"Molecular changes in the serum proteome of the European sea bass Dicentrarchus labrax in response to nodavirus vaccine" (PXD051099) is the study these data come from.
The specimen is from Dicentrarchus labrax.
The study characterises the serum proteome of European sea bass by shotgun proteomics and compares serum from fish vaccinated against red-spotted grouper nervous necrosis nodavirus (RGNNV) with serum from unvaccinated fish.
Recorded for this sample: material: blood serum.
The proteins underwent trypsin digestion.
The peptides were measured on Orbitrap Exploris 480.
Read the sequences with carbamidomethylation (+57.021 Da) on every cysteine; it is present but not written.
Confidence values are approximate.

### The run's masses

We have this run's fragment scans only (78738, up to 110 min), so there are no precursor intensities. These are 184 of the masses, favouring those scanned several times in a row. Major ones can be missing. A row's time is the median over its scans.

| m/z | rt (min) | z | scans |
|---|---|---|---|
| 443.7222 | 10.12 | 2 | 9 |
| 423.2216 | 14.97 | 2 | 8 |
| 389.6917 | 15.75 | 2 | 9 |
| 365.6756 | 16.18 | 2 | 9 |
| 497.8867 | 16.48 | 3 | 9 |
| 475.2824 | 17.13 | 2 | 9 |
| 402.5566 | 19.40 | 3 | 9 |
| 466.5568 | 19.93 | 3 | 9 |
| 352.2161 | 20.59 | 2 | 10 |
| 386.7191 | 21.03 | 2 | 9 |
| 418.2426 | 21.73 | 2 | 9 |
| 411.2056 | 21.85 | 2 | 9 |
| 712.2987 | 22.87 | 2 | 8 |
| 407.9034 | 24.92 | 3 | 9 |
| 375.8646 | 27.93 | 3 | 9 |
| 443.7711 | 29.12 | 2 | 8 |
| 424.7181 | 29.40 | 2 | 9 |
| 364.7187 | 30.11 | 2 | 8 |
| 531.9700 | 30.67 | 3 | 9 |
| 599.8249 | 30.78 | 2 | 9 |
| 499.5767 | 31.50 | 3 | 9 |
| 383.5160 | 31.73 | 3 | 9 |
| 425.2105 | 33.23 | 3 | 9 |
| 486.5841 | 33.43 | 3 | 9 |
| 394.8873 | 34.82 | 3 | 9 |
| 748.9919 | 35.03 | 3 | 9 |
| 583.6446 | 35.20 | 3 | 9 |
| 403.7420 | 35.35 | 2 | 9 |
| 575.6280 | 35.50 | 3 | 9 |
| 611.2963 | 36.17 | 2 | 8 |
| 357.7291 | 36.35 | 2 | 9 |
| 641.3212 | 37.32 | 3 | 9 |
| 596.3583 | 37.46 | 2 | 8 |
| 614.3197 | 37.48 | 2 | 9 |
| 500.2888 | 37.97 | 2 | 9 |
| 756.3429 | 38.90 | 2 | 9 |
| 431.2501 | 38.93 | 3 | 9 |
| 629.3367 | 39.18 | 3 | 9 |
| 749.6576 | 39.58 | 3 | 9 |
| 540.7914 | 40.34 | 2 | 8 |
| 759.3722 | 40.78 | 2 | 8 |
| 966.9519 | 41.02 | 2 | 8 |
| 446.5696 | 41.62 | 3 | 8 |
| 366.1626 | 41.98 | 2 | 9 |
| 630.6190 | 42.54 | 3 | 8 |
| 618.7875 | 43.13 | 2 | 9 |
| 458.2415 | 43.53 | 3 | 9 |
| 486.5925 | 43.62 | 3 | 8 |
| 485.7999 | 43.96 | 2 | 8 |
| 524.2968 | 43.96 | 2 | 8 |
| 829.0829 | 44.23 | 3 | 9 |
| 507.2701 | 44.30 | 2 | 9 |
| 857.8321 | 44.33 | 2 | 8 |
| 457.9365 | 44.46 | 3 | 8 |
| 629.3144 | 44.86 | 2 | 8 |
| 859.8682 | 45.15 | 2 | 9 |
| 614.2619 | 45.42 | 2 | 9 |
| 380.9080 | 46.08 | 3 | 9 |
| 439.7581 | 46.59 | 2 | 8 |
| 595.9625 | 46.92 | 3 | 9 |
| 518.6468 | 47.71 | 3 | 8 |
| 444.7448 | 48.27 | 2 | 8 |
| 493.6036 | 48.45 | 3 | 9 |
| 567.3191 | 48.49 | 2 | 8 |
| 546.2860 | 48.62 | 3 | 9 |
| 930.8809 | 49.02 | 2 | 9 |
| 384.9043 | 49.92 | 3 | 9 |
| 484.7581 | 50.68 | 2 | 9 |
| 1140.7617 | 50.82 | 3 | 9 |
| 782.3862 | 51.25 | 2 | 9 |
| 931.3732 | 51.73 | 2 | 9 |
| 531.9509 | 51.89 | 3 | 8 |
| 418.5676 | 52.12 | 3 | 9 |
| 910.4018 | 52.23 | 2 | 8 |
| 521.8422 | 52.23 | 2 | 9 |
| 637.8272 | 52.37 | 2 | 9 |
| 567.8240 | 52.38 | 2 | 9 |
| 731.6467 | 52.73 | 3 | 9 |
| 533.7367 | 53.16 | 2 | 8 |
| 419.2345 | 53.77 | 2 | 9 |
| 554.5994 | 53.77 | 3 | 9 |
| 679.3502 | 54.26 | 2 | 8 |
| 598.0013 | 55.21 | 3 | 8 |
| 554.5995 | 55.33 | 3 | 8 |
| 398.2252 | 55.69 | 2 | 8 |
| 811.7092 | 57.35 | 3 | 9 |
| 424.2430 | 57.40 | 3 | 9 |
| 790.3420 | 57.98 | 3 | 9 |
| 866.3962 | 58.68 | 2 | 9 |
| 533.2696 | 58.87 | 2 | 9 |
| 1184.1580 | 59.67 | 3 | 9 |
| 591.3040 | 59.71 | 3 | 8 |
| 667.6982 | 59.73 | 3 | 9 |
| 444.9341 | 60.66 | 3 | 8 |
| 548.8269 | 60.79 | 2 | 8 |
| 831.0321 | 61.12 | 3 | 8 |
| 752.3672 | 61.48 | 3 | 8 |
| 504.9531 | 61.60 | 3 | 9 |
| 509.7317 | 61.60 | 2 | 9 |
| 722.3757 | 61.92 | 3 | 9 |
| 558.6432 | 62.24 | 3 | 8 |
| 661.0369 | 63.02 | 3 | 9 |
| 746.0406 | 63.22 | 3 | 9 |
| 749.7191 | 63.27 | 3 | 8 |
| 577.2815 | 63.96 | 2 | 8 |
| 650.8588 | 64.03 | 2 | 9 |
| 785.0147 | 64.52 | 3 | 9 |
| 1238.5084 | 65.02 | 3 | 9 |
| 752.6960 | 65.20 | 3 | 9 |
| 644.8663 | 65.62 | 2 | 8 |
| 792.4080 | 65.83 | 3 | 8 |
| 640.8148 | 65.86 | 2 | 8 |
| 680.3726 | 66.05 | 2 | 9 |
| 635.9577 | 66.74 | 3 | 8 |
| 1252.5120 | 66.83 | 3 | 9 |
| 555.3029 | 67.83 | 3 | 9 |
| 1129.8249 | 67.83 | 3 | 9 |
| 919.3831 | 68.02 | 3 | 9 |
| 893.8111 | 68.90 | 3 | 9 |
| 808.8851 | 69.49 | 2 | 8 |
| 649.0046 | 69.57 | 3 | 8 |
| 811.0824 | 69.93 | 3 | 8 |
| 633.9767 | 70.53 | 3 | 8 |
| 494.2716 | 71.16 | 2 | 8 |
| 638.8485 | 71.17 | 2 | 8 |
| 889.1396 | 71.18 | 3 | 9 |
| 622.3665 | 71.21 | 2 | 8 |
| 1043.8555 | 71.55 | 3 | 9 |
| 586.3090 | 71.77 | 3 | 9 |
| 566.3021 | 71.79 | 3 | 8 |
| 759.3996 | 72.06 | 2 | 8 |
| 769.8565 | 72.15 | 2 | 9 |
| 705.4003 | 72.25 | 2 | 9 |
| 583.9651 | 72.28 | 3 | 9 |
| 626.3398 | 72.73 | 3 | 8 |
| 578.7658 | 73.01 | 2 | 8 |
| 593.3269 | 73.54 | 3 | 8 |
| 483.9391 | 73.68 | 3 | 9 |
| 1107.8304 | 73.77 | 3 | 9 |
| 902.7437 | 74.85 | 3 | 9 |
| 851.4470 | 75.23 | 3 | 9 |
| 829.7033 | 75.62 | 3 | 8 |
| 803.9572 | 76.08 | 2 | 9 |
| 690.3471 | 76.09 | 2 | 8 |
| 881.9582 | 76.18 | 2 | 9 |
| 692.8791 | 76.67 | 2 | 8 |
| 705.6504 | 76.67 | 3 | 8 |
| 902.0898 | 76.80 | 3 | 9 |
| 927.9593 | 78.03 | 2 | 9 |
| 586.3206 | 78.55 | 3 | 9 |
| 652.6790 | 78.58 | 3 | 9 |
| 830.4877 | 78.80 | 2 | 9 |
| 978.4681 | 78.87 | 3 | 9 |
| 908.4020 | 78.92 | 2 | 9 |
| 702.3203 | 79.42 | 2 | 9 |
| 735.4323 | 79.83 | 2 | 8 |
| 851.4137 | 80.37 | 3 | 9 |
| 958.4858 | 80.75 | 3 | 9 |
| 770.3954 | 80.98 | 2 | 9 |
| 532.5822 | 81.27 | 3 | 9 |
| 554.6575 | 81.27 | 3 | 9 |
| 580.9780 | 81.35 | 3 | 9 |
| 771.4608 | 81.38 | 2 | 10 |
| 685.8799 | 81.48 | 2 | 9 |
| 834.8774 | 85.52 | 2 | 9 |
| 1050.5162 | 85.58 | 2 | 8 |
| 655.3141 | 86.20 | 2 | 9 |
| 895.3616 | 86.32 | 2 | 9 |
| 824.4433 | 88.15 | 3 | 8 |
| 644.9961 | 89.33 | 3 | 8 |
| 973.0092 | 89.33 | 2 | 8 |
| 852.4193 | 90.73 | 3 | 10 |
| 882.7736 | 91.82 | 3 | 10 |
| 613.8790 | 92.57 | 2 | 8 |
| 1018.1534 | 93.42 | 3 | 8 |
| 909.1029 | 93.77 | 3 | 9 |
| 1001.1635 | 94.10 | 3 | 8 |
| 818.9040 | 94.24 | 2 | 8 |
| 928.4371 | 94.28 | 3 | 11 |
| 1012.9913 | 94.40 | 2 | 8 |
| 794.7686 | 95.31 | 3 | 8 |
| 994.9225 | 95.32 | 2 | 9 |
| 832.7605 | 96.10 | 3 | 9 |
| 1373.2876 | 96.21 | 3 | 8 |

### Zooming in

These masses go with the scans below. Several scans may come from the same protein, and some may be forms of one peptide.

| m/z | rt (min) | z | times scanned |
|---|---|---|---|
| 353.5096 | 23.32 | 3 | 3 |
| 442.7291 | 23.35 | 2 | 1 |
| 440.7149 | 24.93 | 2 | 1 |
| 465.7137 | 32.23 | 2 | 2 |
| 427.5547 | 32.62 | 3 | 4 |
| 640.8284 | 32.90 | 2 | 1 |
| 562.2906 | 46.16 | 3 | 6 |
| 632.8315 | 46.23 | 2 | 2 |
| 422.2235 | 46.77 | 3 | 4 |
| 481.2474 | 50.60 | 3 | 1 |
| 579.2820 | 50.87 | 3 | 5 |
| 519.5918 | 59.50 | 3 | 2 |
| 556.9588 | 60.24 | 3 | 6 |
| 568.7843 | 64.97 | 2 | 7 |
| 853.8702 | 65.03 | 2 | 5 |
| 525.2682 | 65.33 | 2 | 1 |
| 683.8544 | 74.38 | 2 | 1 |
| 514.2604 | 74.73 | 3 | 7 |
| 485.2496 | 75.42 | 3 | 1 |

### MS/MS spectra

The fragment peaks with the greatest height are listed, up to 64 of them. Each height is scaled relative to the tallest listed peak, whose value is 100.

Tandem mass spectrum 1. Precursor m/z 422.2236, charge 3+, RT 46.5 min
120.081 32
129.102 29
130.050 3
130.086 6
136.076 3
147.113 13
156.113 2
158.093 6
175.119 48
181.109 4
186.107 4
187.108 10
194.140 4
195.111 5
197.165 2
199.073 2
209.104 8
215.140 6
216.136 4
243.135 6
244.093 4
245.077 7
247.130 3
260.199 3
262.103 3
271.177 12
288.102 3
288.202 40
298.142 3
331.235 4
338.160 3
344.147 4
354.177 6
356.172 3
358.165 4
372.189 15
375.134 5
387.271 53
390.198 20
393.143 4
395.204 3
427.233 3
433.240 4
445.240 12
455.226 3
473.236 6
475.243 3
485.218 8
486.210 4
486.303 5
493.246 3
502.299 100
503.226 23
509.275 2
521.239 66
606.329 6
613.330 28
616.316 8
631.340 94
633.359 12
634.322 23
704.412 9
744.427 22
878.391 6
What each peak is: 175.119 (y1 +R) | 288.202 (y2 +L) | 387.271 (y3 +V) | 194.140 (y3(2+)) | 502.299 (y4 +D) | 631.340 (y5 +E) | 744.427 (y6 +L) | 216.136 (b2 +KS) | 390.198 (b4 +SS) | 521.239 (b5 +M) | 634.322 (b6 +L) | 878.391 (b8 +ED) | 158.093 (y1-NH3) | 271.177 (y2-NH3) | 613.330 (y5-H2O) | 473.236 (y8-NH3(2+)) | 372.189 (b4-H2O) | 503.226 (b5-H2O) | 616.316 (b6-H2O) | 493.246 (a5) | 606.329 (a6) | 215.140 (internal LE-CO) | 243.135 (internal LE) | 244.093 (internal SSS-H2O) | 245.077 (internal ED) | 262.103 (internal SSS) | 344.147 (internal EDV) | 393.143 (internal SSSM)
Matches:
- KSSSMLEDVLR [0.99]
Protein: Fibrinogen gamma chain (A0A8C4IIX8)

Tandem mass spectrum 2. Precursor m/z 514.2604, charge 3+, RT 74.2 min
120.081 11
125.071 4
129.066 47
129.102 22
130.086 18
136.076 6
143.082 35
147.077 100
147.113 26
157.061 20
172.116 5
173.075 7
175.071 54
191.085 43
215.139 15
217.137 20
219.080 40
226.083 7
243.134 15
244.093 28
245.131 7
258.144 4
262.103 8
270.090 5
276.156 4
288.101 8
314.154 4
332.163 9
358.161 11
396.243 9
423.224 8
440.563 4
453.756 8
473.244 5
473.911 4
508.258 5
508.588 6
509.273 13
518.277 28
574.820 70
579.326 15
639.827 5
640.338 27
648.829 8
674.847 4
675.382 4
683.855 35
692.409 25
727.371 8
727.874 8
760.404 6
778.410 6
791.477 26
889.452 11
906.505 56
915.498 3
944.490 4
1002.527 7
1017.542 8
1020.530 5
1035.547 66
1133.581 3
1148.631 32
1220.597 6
What each peak is: 147.113 (y1 +K) | 276.156 (y2 +E) | 423.224 (y3 +F) | 579.326 (y4 +R) | 692.409 (y5 +L) | 791.477 (y6 +V) | 396.243 (y6(2+)) | 906.505 (y7 +D) | 453.756 (y7(2+)) | 1035.547 (y8 +E) | 518.277 (y8(2+)) | 1148.631 (y9 +L) | 574.820 (y9(2+)) | 640.338 (y10(2+) +M) | 683.855 (y11(2+) +S) | 727.371 (y12(2+) +S) | 175.071 (b2 +SS) | 262.103 (b3 +S) | 129.102 (y1-H2O) | 130.086 (y1-NH3) | 258.144 (y2-H2O) | 675.382 (y5-NH3) | 1017.542 (y8-H2O) | 509.273 (y8-H2O(2+)) | 674.847 (y11-H2O(2+)) | 157.061 (b2-H2O) | 244.093 (b3-H2O) | 147.077 (a2) | 508.258 (prec-H2O(3+)) | 508.588 (prec-NH3(3+)) | 191.085 (internal SM-CO) | 215.139 (internal LE-CO) | 217.137 (internal ML-CO) | 219.080 (internal SM) | 243.134 (internal LE) | 245.131 (internal ML) | 314.154 (internal SML-H2O) | 332.163 (internal SML) | 358.161 (internal LED) | 120.081 (imm F) | 727.874 (y12(2+) iso1)
Matches:
- SSSMLEDVLRFEK [0.99]
Protein: Fibrinogen gamma chain (A0A8C4IIX8)

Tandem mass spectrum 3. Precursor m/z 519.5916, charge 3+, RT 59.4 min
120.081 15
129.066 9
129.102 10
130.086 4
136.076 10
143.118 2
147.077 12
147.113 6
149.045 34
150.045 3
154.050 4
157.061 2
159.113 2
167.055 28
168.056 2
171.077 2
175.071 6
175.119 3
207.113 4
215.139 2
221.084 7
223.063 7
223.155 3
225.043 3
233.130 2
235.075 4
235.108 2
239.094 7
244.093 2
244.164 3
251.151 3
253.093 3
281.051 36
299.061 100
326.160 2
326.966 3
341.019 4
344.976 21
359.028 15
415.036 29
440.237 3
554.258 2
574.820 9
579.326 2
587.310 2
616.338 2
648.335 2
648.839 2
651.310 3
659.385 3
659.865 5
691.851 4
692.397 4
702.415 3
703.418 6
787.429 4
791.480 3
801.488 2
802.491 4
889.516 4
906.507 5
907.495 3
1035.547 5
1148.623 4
Relative to scan 2, this peptide measures about 15.99 Da heavier. Shared peaks include scan 2's y1, y4, y5, y6, y7, y8, y9 and y9(2+). Moved by the same mass, divided by the ion's charge: that scan's y10(2+) to 648.335, y11(2+) to 691.851.
What each peak is: 147.113 (y1 +K) | 579.326 (y4 +RFE) | 692.397 (y5 +L) | 791.480 (y6 +V) | 906.507 (y7 +D) | 1035.547 (y8 +E) | 1148.623 (y9 +L) | 574.820 (y9(2+)) | 648.335 (y10(2+) +M(+15.99)) | 691.851 (y11(2+) +S) | 175.071 (b2 +SS) | 129.102 (y1-H2O) | 130.086 (y1-NH3) | 616.338 (y10-CH4SO(2+)) | 157.061 (b2-H2O) | 244.093 (b3-H2O) | 147.077 (a2) | 120.081 (imm F) | 648.839 (y10(2+) iso1)
Matches:
- SSSM(+15.99)LEDVLRFEK [0.99]
Protein: Fibrinogen gamma chain (A0A8C4IIX8)

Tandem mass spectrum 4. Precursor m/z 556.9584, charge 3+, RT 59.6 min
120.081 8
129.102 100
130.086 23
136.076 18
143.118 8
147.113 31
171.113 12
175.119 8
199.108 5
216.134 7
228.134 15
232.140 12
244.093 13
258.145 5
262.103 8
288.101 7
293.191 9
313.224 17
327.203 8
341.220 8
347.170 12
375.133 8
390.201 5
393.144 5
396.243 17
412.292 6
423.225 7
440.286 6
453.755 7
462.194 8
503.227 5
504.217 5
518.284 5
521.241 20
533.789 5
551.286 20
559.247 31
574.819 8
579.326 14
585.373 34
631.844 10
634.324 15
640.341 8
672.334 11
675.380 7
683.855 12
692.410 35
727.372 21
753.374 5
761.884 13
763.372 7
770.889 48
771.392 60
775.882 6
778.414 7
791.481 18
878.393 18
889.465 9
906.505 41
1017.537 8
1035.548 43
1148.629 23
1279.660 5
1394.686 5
Relative to scan 2, this peptide measures about 128.09 Da heavier. The peaks in common include that scan's y7, y7(2+), y8, y9, y9(2+), y10(2+), y11(2+) and y12(2+). Shifted by that mass: scan 2's b3 to 390.201 (b4 here).
What each peak is: 147.113 (y1 +K) | 423.225 (y3 +FE) | 579.326 (y4 +R) | 692.410 (y5 +L) | 791.481 (y6 +V) | 396.243 (y6(2+)) | 906.505 (y7 +D) | 453.755 (y7(2+)) | 1035.548 (y8 +E) | 1148.629 (y9 +L) | 574.819 (y9(2+)) | 640.341 (y10(2+) +M) | 683.855 (y11(2+) +S) | 727.372 (y12(2+) +S) | 770.889 (y13(2+) +S) | 216.134 (b2 +KS) | 390.201 (b4 +SS) | 521.241 (b5 +M) | 634.324 (b6 +L) | 763.372 (b7 +E) | 878.393 (b8 +D) | 761.884 (b13(2+)) | 129.102 (y1-H2O) | 130.086 (y1-NH3) | 258.145 (y2-H2O) | 675.380 (y5-NH3) | 1017.537 (y8-H2O) | 199.108 (b2-NH3) | 503.227 (b5-H2O) | 504.217 (b5-NH3) | 753.374 (b13-NH3(2+)) | 551.286 (prec-NH3(3+)) | 244.093 (internal SSS-H2O) | 262.103 (internal SSS) | 393.144 (internal SSSM) | 120.081 (imm F) | 771.392 (y13(2+) iso1)
Matches:
- KSSSMLEDVLRFEK [0.99]
Protein: Fibrinogen gamma chain (A0A8C4IIX8)

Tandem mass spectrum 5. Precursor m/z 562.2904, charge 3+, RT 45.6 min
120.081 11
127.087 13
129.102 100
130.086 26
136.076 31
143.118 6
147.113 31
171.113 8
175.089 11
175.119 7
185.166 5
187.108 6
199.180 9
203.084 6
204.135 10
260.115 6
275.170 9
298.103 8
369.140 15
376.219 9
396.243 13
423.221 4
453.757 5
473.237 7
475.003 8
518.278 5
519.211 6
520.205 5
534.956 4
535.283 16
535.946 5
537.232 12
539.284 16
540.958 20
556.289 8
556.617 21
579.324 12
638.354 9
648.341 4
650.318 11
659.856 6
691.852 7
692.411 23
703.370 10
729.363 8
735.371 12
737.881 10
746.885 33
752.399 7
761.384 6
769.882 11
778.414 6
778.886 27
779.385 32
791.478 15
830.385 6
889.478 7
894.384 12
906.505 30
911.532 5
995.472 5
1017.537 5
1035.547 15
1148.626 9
Relative to scan 4, this peptide measures about 16.00 Da heavier. The peaks in common include that scan's y4, y5, y6, y6(2+), y7, y7(2+), y8 and y9. Shifted by that mass, divided by the ion's charge: that scan's b5 to 537.232, b6 to 650.318, b8 to 894.384, b13(2+) to 769.882, y10(2+) to 648.341.
What each peak is: 147.113 (y1 +K) | 423.221 (y3 +FE) | 579.324 (y4 +R) | 692.411 (y5 +L) | 791.478 (y6 +V) | 396.243 (y6(2+)) | 906.505 (y7 +D) | 453.757 (y7(2+)) | 1035.547 (y8 +E) | 518.278 (y8(2+)) | 1148.626 (y9 +L) | 648.341 (y10(2+) +M(+15.99)) | 691.852 (y11(2+) +S) | 735.371 (y12(2+) +S) | 778.886 (y13(2+) +S) | 537.232 (b5) | 650.318 (b6 +L) | 894.384 (b8 +ED) | 769.882 (b13(2+)) | 129.102 (y1-H2O) | 130.086 (y1-NH3) | 889.478 (y7-NH3) | 1017.537 (y8-H2O) | 659.856 (y11-CH4SO(2+)) | 703.370 (y12-CH4SO(2+)) | 746.885 (y13-CH4SO(2+)) | 473.237 (b5-CH4SO) | 520.205 (b5-NH3) | 260.115 (b5-H2O(2+)) | 830.385 (b8-CH4SO) | 275.170 (a3) | 540.958 (prec-CH4SO(3+)) | 556.289 (prec-H2O(3+)) | 556.617 (prec-NH3(3+)) | 120.081 (imm F) | 779.385 (y13(2+) iso1)
Matches:
- KSSSM(+15.99)LEDVLRFEK [0.99]
Protein: Fibrinogen gamma chain (A0A8C4IIX8)

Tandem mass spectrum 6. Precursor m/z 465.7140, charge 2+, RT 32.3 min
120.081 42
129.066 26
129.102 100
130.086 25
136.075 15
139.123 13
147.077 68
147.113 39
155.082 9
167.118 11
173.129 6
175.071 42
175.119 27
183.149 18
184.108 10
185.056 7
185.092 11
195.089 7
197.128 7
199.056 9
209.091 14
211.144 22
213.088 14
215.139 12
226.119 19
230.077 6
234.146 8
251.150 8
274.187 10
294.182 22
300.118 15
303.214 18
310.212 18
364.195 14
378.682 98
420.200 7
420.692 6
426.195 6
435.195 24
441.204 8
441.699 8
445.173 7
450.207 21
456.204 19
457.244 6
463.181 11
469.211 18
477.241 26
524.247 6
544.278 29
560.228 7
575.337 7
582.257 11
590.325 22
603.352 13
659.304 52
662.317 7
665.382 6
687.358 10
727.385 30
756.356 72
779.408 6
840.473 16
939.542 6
What each peak is: 147.113 (y1 +K) | 294.182 (y2 +F) | 457.244 (y3 +Y) | 544.278 (y4 +S) | 659.304 (y5 +D) | 756.356 (y6 +P) | 378.682 (y6(2+)) | 175.071 (b2 +SS) | 129.102 (y1-H2O) | 130.086 (y1-NH3) | 147.077 (a2) | 185.092 (internal SP) | 213.088 (internal PD) | 300.118 (internal SPD) | 463.181 (internal PDSY) | 120.081 (imm F) | 136.075 (imm Y)
Matches:
- SSPDSYFK [0.99]
Protein: Fibrinogen gamma chain (A0A8C4IIX8)
Further peaks fit a co-eluting peptide: DKPLVIHLGGTSR, charge 3, m/z 464.94; its peaks: 175.119 (y1) | 477.241 (y5) | 590.325 (y6) | 727.385 (y7) | 840.473 (y8) | 939.542 (y9)

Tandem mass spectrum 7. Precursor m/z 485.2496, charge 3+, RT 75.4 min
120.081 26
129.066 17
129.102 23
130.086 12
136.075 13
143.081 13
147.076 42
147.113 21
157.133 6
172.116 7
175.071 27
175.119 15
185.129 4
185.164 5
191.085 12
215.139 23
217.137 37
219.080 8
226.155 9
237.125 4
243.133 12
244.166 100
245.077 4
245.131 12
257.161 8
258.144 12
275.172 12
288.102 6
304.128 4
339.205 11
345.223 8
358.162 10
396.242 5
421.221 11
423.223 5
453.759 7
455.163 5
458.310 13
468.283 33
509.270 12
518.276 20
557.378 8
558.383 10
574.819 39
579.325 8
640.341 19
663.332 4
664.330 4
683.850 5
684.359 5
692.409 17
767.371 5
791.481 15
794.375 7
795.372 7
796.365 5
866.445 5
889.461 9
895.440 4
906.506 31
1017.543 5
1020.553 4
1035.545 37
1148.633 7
Compared with scan 2, this peptide measures about 87.03 Da lighter. Shared peaks include that scan's y7, y7(2+), y8, y8(2+), y9, y9(2+), y10(2+) and y11(2+).
What each peak is: 147.113 (y1 +K) | 423.223 (y3 +FE) | 579.325 (y4 +R) | 692.409 (y5 +L) | 791.481 (y6 +V) | 396.242 (y6(2+)) | 906.506 (y7 +D) | 453.759 (y7(2+)) | 1035.545 (y8 +E) | 518.276 (y8(2+)) | 1148.633 (y9 +L) | 574.819 (y9(2+)) | 640.341 (y10(2+) +M) | 683.850 (y11(2+) +S) | 175.071 (b2 +SS) | 129.102 (y1-H2O) | 130.086 (y1-NH3) | 258.144 (y2-H2O) | 1017.543 (y8-H2O) | 509.270 (y8-H2O(2+)) | 288.102 (b3-H2O) | 147.076 (a2) | 191.085 (internal SM-CO) | 215.139 (internal LE-CO) | 217.137 (internal ML-CO) | 219.080 (internal SM) | 243.133 (internal LE) | 245.077 (internal ED) | 245.131 (internal ML) | 358.162 (internal LED) | 120.081 (imm F)
Matches:
- SSMLEDVLRFEK [0.99]
Protein: Fibrinogen gamma chain (A0A8C4IIX8)

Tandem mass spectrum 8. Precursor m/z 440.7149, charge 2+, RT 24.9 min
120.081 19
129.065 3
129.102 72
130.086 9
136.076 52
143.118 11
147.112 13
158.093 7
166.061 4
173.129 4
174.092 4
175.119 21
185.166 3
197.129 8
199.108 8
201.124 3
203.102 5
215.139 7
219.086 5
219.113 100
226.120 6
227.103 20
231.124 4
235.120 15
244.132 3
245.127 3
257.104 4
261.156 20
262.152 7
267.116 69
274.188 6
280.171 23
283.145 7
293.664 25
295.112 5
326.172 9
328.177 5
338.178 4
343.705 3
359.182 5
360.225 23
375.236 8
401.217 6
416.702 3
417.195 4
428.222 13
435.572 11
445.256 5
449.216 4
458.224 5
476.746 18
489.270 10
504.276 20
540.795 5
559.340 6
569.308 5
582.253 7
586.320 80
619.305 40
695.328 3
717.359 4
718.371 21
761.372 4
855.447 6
What each peak is: 147.112 (y1 +K) | 261.156 (y2 +N) | 360.225 (y3 +V) | 489.270 (y4 +E) | 586.320 (y5 +P) | 293.664 (y5(2+)) | 717.359 (y6 +M) | 359.182 (y6(2+)) | 295.112 (b2 +YM) | 129.102 (y1-H2O) | 130.086 (y1-NH3) | 244.132 (y2-NH3) | 267.116 (a2) | 326.172 (internal PEV) | 136.076 (imm Y)
Matches:
- YMPEVNK [0.99]
Protein: Fibrinogen gamma chain (A0A8C4IIX8)
Further peaks fit a co-eluting peptide: ELKPHVDELSR, charge 3, m/z 441.57; its peaks: 175.119 (y1) | 262.152 (y2) | 375.236 (y3) | 504.276 (y4) | 619.305 (y5) | 718.371 (y6)

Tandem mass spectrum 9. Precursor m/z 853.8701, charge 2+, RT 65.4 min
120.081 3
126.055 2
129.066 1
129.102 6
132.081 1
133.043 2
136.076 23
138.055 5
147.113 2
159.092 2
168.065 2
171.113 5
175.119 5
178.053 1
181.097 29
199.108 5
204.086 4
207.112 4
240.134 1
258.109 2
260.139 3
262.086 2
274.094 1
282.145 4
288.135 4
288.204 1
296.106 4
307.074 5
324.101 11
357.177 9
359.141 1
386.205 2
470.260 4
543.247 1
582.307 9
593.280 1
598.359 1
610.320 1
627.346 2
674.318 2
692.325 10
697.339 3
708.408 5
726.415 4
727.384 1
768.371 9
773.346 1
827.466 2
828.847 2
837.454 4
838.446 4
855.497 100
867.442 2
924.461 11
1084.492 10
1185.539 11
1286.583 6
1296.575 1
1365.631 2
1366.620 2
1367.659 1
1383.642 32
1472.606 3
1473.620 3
What each peak is: 175.119 (y1 +R) | 288.204 (y2 +L) | 582.307 (y4 +YM) | 697.339 (y5 +D) | 768.371 (y6 +A) | 867.442 (y7 +V) | 924.461 (y8 +G) | 1084.492 (y9 +C) | 1185.539 (y10 +T) | 1286.583 (y11 +T) | 1383.642 (y12 +P) | 692.325 (y12(2+)) | 324.101 (b2 +YC) | 1365.631 (y12-H2O) | 1366.620 (y12-NH3) | 296.106 (a2) | 359.141 (internal CPT) | 133.043 (imm C(cam)) | 136.076 (imm Y)
Matches:
- YCPTTCGVADYMLR [0.99]
Protein: Fibrinogen gamma chain (A0A8C4IIX8)

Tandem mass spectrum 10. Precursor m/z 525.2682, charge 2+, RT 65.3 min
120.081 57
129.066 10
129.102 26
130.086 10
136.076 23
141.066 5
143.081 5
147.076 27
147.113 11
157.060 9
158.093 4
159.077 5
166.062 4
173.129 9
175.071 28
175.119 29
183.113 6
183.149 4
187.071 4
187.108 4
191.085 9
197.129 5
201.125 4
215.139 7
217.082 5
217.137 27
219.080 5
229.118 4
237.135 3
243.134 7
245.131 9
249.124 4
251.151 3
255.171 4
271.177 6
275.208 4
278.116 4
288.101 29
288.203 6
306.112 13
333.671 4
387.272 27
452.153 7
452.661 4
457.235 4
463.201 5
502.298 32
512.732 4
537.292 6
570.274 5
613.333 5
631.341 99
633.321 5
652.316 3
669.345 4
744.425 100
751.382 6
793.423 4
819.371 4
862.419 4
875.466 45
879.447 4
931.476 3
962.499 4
Against scan 1, this peptide measures about 215.13 Da lighter. Recurring here: scan 1's y1, y2, y3, y4, y5 and y6. Moved by the same mass: that scan's b4 to 175.071 (b2 here), b5 to 306.112 (b3 here).
What each peak is: 175.119 (y1 +R) | 288.203 (y2 +L) | 387.272 (y3 +V) | 502.298 (y4 +D) | 631.341 (y5 +E) | 744.425 (y6 +L) | 875.466 (y7 +M) | 962.499 (y8 +S) | 175.071 (b2 +SS) | 306.112 (b3 +M) | 158.093 (y1-NH3) | 271.177 (y2-NH3) | 613.333 (y5-H2O) | 157.060 (b2-H2O) | 288.101 (b3-H2O) | 147.076 (a2) | 278.116 (a3) | 191.085 (internal SM-CO) | 215.139 (internal LE-CO) | 217.137 (internal ML-CO) | 219.080 (internal SM) | 243.134 (internal LE) | 245.131 (internal ML)
Matches:
- SSMLEDVLR [0.99]
Protein: Fibrinogen gamma chain (A0A8C4IIX8)

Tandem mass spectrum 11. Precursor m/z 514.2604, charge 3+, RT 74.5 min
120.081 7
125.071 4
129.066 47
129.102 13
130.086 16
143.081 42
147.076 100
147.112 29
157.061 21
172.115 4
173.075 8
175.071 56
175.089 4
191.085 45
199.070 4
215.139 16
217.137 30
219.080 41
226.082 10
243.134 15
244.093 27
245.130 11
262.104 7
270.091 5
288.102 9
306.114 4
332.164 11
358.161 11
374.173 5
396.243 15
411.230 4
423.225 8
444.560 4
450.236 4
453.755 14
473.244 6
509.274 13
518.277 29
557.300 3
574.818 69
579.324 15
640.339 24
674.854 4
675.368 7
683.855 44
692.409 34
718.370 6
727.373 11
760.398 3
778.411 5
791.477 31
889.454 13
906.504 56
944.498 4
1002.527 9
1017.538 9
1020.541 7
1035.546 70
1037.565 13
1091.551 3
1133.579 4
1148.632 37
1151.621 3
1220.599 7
The same precursor as scan 2 and at about the same time. The peaks in common include that scan's y7(2+), y8, y8(2+), y9, y9(2+), y10(2+), y11(2+) and y12(2+).
What each peak is: 147.112 (y1 +K) | 423.225 (y3 +FE) | 579.324 (y4 +R) | 692.409 (y5 +L) | 791.477 (y6 +V) | 396.243 (y6(2+)) | 906.504 (y7 +D) | 453.755 (y7(2+)) | 1035.546 (y8 +E) | 518.277 (y8(2+)) | 1148.632 (y9 +L) | 574.818 (y9(2+)) | 640.339 (y10(2+) +M) | 683.855 (y11(2+) +S) | 727.373 (y12(2+) +S) | 175.071 (b2 +SS) | 262.104 (b3 +S) | 129.102 (y1-H2O) | 130.086 (y1-NH3) | 1017.538 (y8-H2O) | 509.274 (y8-H2O(2+)) | 674.854 (y11-H2O(2+)) | 718.370 (y12-H2O(2+)) | 157.061 (b2-H2O) | 244.093 (b3-H2O) | 147.076 (a2) | 191.085 (internal SM-CO) | 215.139 (internal LE-CO) | 217.137 (internal ML-CO) | 219.080 (internal SM) | 243.134 (internal LE) | 245.130 (internal ML) | 288.102 (internal SSM-H2O) | 306.114 (internal SSM) | 332.164 (internal SML) | 358.161 (internal LED) | 374.173 (internal MLE) | 120.081 (imm F)
Matches:
- SSSMLEDVLRFEK [0.99]
Protein: Fibrinogen gamma chain (A0A8C4IIX8)

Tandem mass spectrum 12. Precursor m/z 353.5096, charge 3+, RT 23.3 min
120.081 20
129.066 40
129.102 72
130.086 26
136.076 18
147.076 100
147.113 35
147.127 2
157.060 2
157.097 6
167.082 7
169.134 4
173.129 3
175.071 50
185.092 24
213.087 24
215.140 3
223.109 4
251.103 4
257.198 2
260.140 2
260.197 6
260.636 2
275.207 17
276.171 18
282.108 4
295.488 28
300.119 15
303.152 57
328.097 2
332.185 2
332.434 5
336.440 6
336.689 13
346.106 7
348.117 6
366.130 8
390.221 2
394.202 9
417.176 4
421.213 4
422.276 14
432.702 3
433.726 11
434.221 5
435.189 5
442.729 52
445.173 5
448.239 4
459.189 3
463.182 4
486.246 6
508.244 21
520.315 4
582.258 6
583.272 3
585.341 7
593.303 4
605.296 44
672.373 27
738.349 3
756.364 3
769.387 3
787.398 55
Compared with scan 6, this peptide measures about 128.09 Da heavier. Shared peaks include that scan's b2 and y1. Shifted by that mass, divided by the ion's charge: that scan's y2 to 422.276 (y3 here), y3 to 585.341 (y4 here), y4 to 672.373 (y5 here), y5 to 787.398 (y6 here), y6(2+) to 442.729 (y7(2+) here).
What each peak is: 147.113 (y1 +K) | 275.207 (y2 +K) | 422.276 (y3 +F) | 585.341 (y4 +Y) | 672.373 (y5 +S) | 336.689 (y5(2+)) | 787.398 (y6 +D) | 394.202 (y6(2+)) | 442.729 (y7(2+) +P) | 295.488 (y7(3+)) | 486.246 (y8(2+) +S) | 175.071 (b2 +SS) | 129.102 (y1-H2O) | 130.086 (y1-NH3) | 257.198 (y2-H2O) | 769.387 (y6-H2O) | 433.726 (y7-H2O(2+)) | 157.060 (b2-H2O) | 147.076 (a2) | 157.097 (internal SP-CO) | 167.082 (internal SP-H2O) | 185.092 (internal SP) | 213.087 (internal PD) | 223.109 (internal SY-CO) | 251.103 (internal SY) | 276.171 (internal FK) | 282.108 (internal SPD-H2O) | 300.119 (internal SPD) | 348.117 (internal DSY-H2O) | 366.130 (internal DSY) | 463.182 (internal PDSY) | 738.349 (internal PDSYFK) | 120.081 (imm F) | 136.076 (imm Y)
Matches:
- SSPDSYFKK [0.99]
Protein: Fibrinogen gamma chain (A0A8C4IIX8)

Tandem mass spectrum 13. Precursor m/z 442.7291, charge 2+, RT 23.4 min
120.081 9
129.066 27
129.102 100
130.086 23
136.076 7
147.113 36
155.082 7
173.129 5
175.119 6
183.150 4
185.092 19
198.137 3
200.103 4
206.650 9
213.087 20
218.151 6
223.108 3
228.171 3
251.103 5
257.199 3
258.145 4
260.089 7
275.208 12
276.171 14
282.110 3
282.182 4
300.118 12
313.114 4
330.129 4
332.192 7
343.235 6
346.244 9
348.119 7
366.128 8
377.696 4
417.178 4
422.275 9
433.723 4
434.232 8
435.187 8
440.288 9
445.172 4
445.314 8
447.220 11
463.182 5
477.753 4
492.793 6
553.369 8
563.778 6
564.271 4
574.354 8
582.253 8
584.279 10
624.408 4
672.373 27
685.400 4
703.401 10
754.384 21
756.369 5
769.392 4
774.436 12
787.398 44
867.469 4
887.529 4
Relative to scan 12, the neutral mass is about 174.06 Da lighter. Recurring here: that scan's y1, y2, y3, y5 and y6.
What each peak is: 147.113 (y1 +K) | 275.208 (y2 +K) | 422.275 (y3 +F) | 672.373 (y5 +SY) | 787.398 (y6 +D) | 213.087 (b2 +PD) | 300.118 (b3 +S) | 463.182 (b4 +Y) | 129.102 (y1-H2O) | 130.086 (y1-NH3) | 257.199 (y2-H2O) | 769.392 (y6-H2O) | 282.110 (b3-H2O) | 445.172 (b4-H2O) | 185.092 (a2) | 435.187 (a4) | 433.723 (prec-H2O(2+)) | 348.119 (internal DSY-H2O) | 366.128 (internal DSY) | 120.081 (imm F) | 136.076 (imm Y)
Matches:
- PDSYFKK [0.99]
Protein: Fibrinogen gamma chain (A0A8C4IIX8)

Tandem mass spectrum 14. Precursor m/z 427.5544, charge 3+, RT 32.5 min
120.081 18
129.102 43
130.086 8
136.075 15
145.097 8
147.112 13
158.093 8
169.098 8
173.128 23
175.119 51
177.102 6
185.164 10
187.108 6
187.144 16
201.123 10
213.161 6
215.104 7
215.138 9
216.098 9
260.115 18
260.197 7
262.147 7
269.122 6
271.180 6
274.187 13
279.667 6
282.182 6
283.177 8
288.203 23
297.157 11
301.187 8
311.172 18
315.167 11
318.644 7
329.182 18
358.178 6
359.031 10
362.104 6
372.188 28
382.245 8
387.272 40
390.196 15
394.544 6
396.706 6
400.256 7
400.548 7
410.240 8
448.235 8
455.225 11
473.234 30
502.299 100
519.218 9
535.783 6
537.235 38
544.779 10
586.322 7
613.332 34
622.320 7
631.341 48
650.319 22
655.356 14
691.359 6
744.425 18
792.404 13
Compared with scan 1, the neutral mass is about 15.99 Da heavier. Recurring here: that scan's b4, y1, y2, y3, y4, y5 and y6. Moved by the same mass: that scan's b5 to 537.235, b6 to 650.319.
What each peak is: 175.119 (y1 +R) | 288.203 (y2 +L) | 387.272 (y3 +V) | 502.299 (y4 +D) | 631.341 (y5 +E) | 744.425 (y6 +L) | 390.196 (b4) | 537.235 (b5 +M(+15.99)) | 269.122 (b5(2+)) | 650.319 (b6 +L) | 158.093 (y1-NH3) | 271.180 (y2-NH3) | 613.332 (y5-H2O) | 372.188 (b4-H2O) | 473.234 (b5-CH4SO) | 260.115 (b5-H2O(2+)) | 586.322 (b6-CH4SO) | 622.320 (a6) | 185.164 (internal VL-CO) | 187.108 (internal DV-CO) | 213.161 (internal VL) | 215.104 (internal DV)
Matches:
- KSSSM(+15.99)LEDVLR [0.99]
Protein: Fibrinogen gamma chain (A0A8C4IIX8)

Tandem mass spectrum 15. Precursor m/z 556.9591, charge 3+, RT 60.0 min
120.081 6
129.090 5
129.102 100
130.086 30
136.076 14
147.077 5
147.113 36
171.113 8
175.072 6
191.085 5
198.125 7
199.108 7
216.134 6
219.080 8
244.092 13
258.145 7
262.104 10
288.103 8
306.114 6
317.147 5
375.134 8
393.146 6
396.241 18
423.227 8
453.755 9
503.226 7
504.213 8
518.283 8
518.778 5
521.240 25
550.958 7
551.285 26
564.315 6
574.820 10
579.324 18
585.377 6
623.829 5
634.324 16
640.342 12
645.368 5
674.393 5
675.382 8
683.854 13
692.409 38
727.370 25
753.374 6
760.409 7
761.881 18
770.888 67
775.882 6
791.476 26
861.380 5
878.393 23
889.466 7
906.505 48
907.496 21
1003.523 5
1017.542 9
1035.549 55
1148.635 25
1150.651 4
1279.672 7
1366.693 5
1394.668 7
Same precursor as scan 4 and at about the same time. Shared peaks include that scan's y7(2+), y8, y9, y9(2+), y10(2+), y11(2+), y12(2+) and y13(2+).
What each peak is: 147.113 (y1 +K) | 423.227 (y3 +FE) | 579.324 (y4 +R) | 692.409 (y5 +L) | 791.476 (y6 +V) | 396.241 (y6(2+)) | 906.505 (y7 +D) | 453.755 (y7(2+)) | 1035.549 (y8 +E) | 518.283 (y8(2+)) | 1148.635 (y9 +L) | 574.820 (y9(2+)) | 1279.672 (y10 +M) | 640.342 (y10(2+)) | 1366.693 (y11 +S) | 683.854 (y11(2+)) | 727.370 (y12(2+) +S) | 770.888 (y13(2+) +S) | 216.134 (b2 +KS) | 521.240 (b5 +SSM) | 634.324 (b6 +L) | 878.393 (b8 +ED) | 623.829 (b11(2+) +VLR) | 761.881 (b13(2+) +FE) | 129.102 (y1-H2O) | 130.086 (y1-NH3) | 258.145 (y2-H2O) | 674.393 (y5-H2O) | 675.382 (y5-NH3) | 1017.542 (y8-H2O) | 198.125 (b2-H2O) | 199.108 (b2-NH3) | 503.226 (b5-H2O) | 504.213 (b5-NH3) | 753.374 (b13-NH3(2+)) | 550.958 (prec-H2O(3+)) | 551.285 (prec-NH3(3+)) | 147.077 (internal SS-CO) | 175.072 (internal SS) | 191.085 (internal SM-CO) | 219.080 (internal SM) | 244.092 (internal SSS-H2O) | 262.104 (internal SSS) | 288.103 (internal SSM-H2O) | 306.114 (internal SSM) | 393.146 (internal SSSM) | 120.081 (imm F)
Matches:
- KSSSMLEDVLRFEK [0.99]
Protein: Fibrinogen gamma chain (A0A8C4IIX8)

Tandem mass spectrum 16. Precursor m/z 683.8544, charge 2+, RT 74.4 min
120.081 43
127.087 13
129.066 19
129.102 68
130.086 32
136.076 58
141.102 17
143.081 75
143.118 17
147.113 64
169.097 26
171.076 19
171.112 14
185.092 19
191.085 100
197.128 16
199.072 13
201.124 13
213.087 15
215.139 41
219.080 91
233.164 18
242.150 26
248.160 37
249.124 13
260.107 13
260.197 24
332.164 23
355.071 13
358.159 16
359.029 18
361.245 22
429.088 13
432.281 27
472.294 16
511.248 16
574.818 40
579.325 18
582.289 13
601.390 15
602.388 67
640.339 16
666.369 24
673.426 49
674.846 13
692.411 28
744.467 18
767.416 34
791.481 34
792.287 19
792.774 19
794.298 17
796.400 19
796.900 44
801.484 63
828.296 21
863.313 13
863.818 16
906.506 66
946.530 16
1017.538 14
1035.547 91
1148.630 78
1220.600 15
Compared with scan 7, the neutral mass is about 87.03 Da lighter. Shared peaks include that scan's y4, y5, y6, y7, y8, y9, y9(2+) and y10(2+).
What each peak is: 147.113 (y1 +K) | 579.325 (y4 +RFE) | 692.411 (y5 +L) | 791.481 (y6 +V) | 906.506 (y7 +D) | 1035.547 (y8 +E) | 1148.630 (y9 +L) | 574.818 (y9(2+)) | 640.339 (y10(2+) +M) | 219.080 (b2 +SM) | 332.164 (b3 +L) | 1220.600 (b10) | 129.102 (y1-H2O) | 130.086 (y1-NH3) | 1017.538 (y8-H2O) | 191.085 (a2) | 674.846 (prec-H2O(2+)) | 358.159 (internal LED) | 120.081 (imm F)
Matches:
- SMLEDVLRFEK [0.99]
Protein: Fibrinogen gamma chain (A0A8C4IIX8)

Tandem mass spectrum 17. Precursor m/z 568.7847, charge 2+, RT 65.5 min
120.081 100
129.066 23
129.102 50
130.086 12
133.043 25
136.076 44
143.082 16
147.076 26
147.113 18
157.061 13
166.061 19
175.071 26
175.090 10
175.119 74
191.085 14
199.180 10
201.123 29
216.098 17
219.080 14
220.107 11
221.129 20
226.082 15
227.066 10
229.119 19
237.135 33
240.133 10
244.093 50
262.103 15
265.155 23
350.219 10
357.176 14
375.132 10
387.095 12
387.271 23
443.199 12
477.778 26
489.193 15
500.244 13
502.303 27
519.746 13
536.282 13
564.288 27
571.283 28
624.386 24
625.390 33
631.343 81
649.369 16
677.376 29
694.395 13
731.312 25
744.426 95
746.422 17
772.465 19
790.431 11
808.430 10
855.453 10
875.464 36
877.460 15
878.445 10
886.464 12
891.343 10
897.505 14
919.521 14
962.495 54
Against scan 10, the neutral mass is about 87.03 Da heavier. Shared peaks include that scan's b2, y1, y3, y5, y6, y7 and y8.
What each peak is: 175.119 (y1 +R) | 387.271 (y3 +VL) | 631.343 (y5 +ED) | 744.426 (y6 +L) | 875.464 (y7 +M) | 962.495 (y8 +S) | 175.071 (b2 +SS) | 262.103 (b3 +S) | 157.061 (b2-H2O) | 244.093 (b3-H2O) | 375.132 (b4-H2O) | 147.076 (a2)
Matches:
- SSSMLEDVLR [0.99]
Protein: Fibrinogen gamma chain (A0A8C4IIX8)

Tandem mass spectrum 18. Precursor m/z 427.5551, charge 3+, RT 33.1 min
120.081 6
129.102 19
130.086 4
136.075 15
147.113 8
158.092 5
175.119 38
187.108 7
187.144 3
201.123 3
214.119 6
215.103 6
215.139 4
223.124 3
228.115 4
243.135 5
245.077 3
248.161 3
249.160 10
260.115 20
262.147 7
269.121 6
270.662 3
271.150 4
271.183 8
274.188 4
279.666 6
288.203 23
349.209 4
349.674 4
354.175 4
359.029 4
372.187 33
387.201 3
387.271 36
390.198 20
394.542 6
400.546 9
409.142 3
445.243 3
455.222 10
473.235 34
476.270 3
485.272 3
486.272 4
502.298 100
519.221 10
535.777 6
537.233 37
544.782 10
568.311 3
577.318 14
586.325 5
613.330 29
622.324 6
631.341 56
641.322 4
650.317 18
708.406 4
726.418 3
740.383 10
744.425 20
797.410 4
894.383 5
The same precursor as scan 14. The peaks in common include scan 14's b5(2+), b6, y1, y2, y3, y4, y5 and y6.
What each peak is: 175.119 (y1 +R) | 288.203 (y2 +L) | 387.271 (y3 +V) | 502.298 (y4 +D) | 631.341 (y5 +E) | 744.425 (y6 +L) | 390.198 (b4) | 537.233 (b5 +M(+15.99)) | 269.121 (b5(2+)) | 650.317 (b6 +L) | 894.383 (b8 +ED) | 158.092 (y1-NH3) | 485.272 (y4-NH3) | 613.330 (y5-H2O) | 726.418 (y6-H2O) | 372.187 (b4-H2O) | 473.235 (b5-CH4SO) | 519.221 (b5-H2O) | 260.115 (b5-H2O(2+)) | 622.324 (a6) | 187.108 (internal DV-CO) | 215.103 (internal DV) | 215.139 (internal LE-CO) | 243.135 (internal LE) | 245.077 (internal ED) | 409.142 (internal SSSM(+15.99))
Matches:
- KSSSM(+15.99)LEDVLR [0.99]
Protein: Fibrinogen gamma chain (A0A8C4IIX8)

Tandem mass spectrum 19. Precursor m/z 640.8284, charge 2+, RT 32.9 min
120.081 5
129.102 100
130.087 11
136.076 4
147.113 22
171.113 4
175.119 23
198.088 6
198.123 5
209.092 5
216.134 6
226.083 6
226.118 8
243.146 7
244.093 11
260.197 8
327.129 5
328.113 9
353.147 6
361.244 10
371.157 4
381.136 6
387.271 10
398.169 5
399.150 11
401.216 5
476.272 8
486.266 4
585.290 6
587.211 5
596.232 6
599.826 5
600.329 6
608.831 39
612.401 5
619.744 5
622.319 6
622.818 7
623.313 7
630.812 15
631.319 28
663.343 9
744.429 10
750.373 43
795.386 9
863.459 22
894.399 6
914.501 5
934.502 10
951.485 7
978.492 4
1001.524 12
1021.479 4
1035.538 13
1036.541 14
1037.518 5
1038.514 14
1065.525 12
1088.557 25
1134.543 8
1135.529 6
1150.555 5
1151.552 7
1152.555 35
The same neutral mass as scan 14, in a different charge state and at about the same time. The peaks in common include that scan's y1, y3 and y6.
What each peak is: 175.119 (y1 +R) | 387.271 (y3 +VL) | 744.429 (y6 +LED) | 978.492 (y8 +SM(+15.99)) | 1065.525 (y9 +S) | 1152.555 (y10 +S) | 216.134 (b2 +KS) | 1001.524 (y9-CH4SO) | 1088.557 (y10-CH4SO) | 1134.543 (y10-H2O) | 1135.529 (y10-NH3) | 198.123 (b2-H2O) | 608.831 (prec-CH4SO(2+))
Matches:
- KSSSM(+15.99)LEDVLR [0.99]
Protein: Fibrinogen gamma chain (A0A8C4IIX8)

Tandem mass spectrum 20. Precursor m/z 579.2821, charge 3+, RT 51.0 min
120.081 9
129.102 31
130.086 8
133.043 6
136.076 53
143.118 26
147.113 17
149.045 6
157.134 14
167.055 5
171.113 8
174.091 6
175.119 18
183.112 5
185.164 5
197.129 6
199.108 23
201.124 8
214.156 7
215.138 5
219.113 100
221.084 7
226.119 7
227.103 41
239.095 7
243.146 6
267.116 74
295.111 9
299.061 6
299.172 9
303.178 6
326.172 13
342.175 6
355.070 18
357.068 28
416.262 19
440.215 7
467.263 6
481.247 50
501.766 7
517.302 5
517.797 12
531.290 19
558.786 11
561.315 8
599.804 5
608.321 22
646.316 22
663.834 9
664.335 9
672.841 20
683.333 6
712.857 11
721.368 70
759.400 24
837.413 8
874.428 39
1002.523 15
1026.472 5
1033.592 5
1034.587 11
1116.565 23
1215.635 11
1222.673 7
Relative to scan 8, the neutral mass is about 855.41 Da heavier. Shared peaks include scan 8's b2. Shifted by that mass, divided by the ion's charge: scan 8's y1 to 1002.523 (y8 here), y2 to 1116.565 (y9 here), y3 to 1215.635 (y10 here), y5(2+) to 721.368 (y12(2+) here).
What each peak is: 175.119 (y1 +R) | 303.178 (y2 +Q) | 416.262 (y3 +L) | 531.290 (y4 +D) | 646.316 (y5 +D) | 759.400 (y6 +L) | 874.428 (y7 +D) | 1002.523 (y8 +K) | 501.766 (y8(2+)) | 1116.565 (y9 +N) | 558.786 (y9(2+)) | 1215.635 (y10 +V) | 608.321 (y10(2+)) | 672.841 (y11(2+) +E) | 721.368 (y12(2+) +P) | 481.247 (y12(3+)) | 295.111 (b2 +YM) | 599.804 (y10-NH3(2+)) | 663.834 (y11-H2O(2+)) | 664.335 (y11-NH3(2+)) | 712.857 (y12-NH3(2+)) | 267.116 (a2) | 199.108 (internal PE-CO) | 227.103 (internal PE) | 243.146 (internal NK) | 326.172 (internal PEV) | 440.215 (internal PEVN) | 683.333 (internal PEVNKD) | 136.076 (imm Y)
Matches:
- YMPEVNKDLDDLQR [0.99]
Protein: Fibrinogen gamma chain (A0A8C4IIX8)

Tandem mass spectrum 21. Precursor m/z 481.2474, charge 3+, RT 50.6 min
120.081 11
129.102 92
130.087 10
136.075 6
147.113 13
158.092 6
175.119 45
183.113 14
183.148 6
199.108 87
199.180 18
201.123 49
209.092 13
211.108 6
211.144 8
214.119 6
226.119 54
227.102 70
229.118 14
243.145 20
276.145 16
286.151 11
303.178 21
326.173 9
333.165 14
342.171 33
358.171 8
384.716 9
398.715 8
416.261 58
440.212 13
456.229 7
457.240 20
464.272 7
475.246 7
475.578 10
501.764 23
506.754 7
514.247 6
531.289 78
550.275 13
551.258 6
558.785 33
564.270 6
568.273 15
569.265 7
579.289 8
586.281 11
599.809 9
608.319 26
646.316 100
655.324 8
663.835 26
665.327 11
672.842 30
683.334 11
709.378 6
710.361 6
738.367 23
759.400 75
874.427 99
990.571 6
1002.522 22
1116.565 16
Relative to scan 20, this peptide measures about 294.10 Da lighter. Recurring here: scan 20's y6, y7, y8, y8(2+), y9, y9(2+), y10(2+) and y11(2+).
What each peak is: 175.119 (y1 +R) | 303.178 (y2 +Q) | 416.261 (y3 +L) | 531.289 (y4 +D) | 646.316 (y5 +D) | 759.400 (y6 +L) | 874.427 (y7 +D) | 1002.522 (y8 +K) | 501.764 (y8(2+)) | 1116.565 (y9 +N) | 558.785 (y9(2+)) | 608.319 (y10(2+) +V) | 672.842 (y11(2+) +E) | 227.102 (b2 +PE) | 326.173 (b3 +V) | 440.212 (b4 +N) | 683.334 (b6 +KD) | 342.171 (b6(2+)) | 398.715 (b7(2+) +L) | 456.229 (b8(2+) +D) | 158.092 (y1-NH3) | 286.151 (y2-NH3) | 550.275 (y9-NH3(2+)) | 599.809 (y10-NH3(2+)) | 663.835 (y11-H2O(2+)) | 209.092 (b2-H2O) | 276.145 (b5-NH3(2+)) | 665.327 (b6-H2O) | 333.165 (b6-H2O(2+)) | 199.108 (a2) | 475.246 (prec-H2O(3+)) | 201.123 (internal EV-CO) | 211.108 (internal EV-H2O) | 214.119 (internal VN) | 229.118 (internal EV) | 243.145 (internal NK) | 358.171 (internal NKD) | 457.240 (internal VNKD) | 475.578 (prec-H2O(3+) iso1)
Matches:
- PEVNKDLDDLQR [0.99]
Protein: Fibrinogen gamma chain (A0A8C4IIX8)

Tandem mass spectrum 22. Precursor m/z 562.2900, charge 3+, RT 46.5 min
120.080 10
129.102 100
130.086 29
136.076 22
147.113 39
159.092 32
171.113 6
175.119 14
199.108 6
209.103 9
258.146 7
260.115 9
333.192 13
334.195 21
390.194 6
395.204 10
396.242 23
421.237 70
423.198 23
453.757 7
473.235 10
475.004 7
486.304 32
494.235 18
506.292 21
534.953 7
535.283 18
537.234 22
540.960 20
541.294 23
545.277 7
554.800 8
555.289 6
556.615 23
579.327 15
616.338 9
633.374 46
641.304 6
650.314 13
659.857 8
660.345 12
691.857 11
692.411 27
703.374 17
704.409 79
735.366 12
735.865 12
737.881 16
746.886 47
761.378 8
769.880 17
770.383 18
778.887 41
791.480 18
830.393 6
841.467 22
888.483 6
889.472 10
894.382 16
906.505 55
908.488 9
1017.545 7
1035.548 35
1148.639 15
Same precursor as scan 5. Recurring here: that scan's y6(2+), y7, y7(2+), y8, y9, y11(2+), y12(2+) and y13(2+).
What each peak is: 147.113 (y1 +K) | 579.327 (y4 +RFE) | 692.411 (y5 +L) | 791.480 (y6 +V) | 396.242 (y6(2+)) | 906.505 (y7 +D) | 453.757 (y7(2+)) | 1035.548 (y8 +E) | 1148.639 (y9 +L) | 691.857 (y11(2+) +SM(+15.99)) | 735.366 (y12(2+) +S) | 778.887 (y13(2+) +S) | 390.194 (b4) | 537.234 (b5 +M(+15.99)) | 650.314 (b6 +L) | 894.382 (b8 +ED) | 769.880 (b13(2+)) | 129.102 (y1-H2O) | 130.086 (y1-NH3) | 258.146 (y2-H2O) | 888.483 (y7-H2O) | 889.472 (y7-NH3) | 1017.545 (y8-H2O) | 659.857 (y11-CH4SO(2+)) | 703.374 (y12-CH4SO(2+)) | 746.886 (y13-CH4SO(2+)) | 770.383 (y13-NH3(2+)) | 199.108 (b2-NH3) | 473.235 (b5-CH4SO) | 260.115 (b5-H2O(2+)) | 830.393 (b8-CH4SO) | 761.378 (b13-NH3(2+)) | 540.960 (prec-CH4SO(3+)) | 556.615 (prec-NH3(3+)) | 120.080 (imm F) | 541.294 (prec-CH4SO(3+) iso1) | 735.865 (y12(2+) iso1)
Matches:
- KSSSM(+15.99)LEDVLRFEK [0.99]
Protein: Fibrinogen gamma chain (A0A8C4IIX8)

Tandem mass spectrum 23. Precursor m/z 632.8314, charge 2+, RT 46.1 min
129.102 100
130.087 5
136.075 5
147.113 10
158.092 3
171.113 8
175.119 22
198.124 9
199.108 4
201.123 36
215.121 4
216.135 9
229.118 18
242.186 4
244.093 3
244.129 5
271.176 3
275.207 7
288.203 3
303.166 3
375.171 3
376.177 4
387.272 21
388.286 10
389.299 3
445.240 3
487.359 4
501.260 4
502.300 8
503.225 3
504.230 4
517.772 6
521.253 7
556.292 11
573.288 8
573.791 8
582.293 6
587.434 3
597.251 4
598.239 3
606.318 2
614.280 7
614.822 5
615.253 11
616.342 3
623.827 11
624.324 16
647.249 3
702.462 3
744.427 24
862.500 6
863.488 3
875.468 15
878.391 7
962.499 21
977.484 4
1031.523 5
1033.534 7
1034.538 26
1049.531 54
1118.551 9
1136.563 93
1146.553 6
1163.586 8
Same neutral mass as scan 1, at another charge and at about the same time. Recurring here: that scan's b2, b8, y1, y2, y3, y4 and y6.
What each peak is: 175.119 (y1 +R) | 288.203 (y2 +L) | 387.272 (y3 +V) | 502.300 (y4 +D) | 744.427 (y6 +LE) | 875.468 (y7 +M) | 962.499 (y8 +S) | 1049.531 (y9 +S) | 1136.563 (y10 +S) | 216.135 (b2 +KS) | 303.166 (b3 +S) | 878.391 (b8) | 158.092 (y1-NH3) | 271.176 (y2-NH3) | 1031.523 (y9-H2O) | 1118.551 (y10-H2O) | 198.124 (b2-H2O) | 199.108 (b2-NH3) | 503.225 (b5-H2O) | 623.827 (prec-H2O(2+)) | 624.324 (prec-NH3(2+))
Matches:
- KSSSMLEDVLR [0.99]
Protein: Fibrinogen gamma chain (A0A8C4IIX8)

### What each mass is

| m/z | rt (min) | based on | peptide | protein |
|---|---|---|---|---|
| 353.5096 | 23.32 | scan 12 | SSPDSYFKK | Fibrinogen gamma chain (A0A8C4IIX8) |
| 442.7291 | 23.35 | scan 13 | PDSYFKK | Fibrinogen gamma chain (A0A8C4IIX8) |
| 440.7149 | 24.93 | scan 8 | YMPEVNK | Fibrinogen gamma chain (A0A8C4IIX8) |
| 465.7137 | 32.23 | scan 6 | SSPDSYFK | Fibrinogen gamma chain (A0A8C4IIX8) |
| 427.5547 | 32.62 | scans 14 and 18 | KSSSM(+15.99)LEDVLR | Fibrinogen gamma chain (A0A8C4IIX8) |
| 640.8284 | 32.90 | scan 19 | KSSSM(+15.99)LEDVLR | Fibrinogen gamma chain (A0A8C4IIX8) |
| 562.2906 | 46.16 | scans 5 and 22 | KSSSM(+15.99)LEDVLRFEK | Fibrinogen gamma chain (A0A8C4IIX8) |
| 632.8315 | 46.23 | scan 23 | KSSSMLEDVLR | Fibrinogen gamma chain (A0A8C4IIX8) |
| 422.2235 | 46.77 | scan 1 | KSSSMLEDVLR | Fibrinogen gamma chain (A0A8C4IIX8) |
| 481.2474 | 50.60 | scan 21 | PEVNKDLDDLQR | Fibrinogen gamma chain (A0A8C4IIX8) |
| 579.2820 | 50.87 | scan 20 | YMPEVNKDLDDLQR | Fibrinogen gamma chain (A0A8C4IIX8) |
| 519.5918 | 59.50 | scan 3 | SSSM(+15.99)LEDVLRFEK | Fibrinogen gamma chain (A0A8C4IIX8) |
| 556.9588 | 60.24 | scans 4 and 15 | KSSSMLEDVLRFEK | Fibrinogen gamma chain (A0A8C4IIX8) |
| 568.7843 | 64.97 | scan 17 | SSSMLEDVLR | Fibrinogen gamma chain (A0A8C4IIX8) |
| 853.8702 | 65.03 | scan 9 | YCPTTCGVADYMLR | Fibrinogen gamma chain (A0A8C4IIX8) |
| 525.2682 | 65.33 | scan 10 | SSMLEDVLR | Fibrinogen gamma chain (A0A8C4IIX8) |
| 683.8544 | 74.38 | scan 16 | SMLEDVLRFEK | Fibrinogen gamma chain (A0A8C4IIX8) |
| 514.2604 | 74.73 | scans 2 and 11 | SSSMLEDVLRFEK | Fibrinogen gamma chain (A0A8C4IIX8) |
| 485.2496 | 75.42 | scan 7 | SSMLEDVLRFEK | Fibrinogen gamma chain (A0A8C4IIX8) |

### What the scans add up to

- Scans 1, 2, 3, 4, 5, 6, 7, 8, 9, 10, 11, 12, 13, 14, 15, 16, 17, 18, 19, 20, 21, 22 and 23: 14 peptides of Fibrinogen gamma chain (A0A8C4IIX8). These scans cover residues 41-68 and 97-118 of its 431 residues.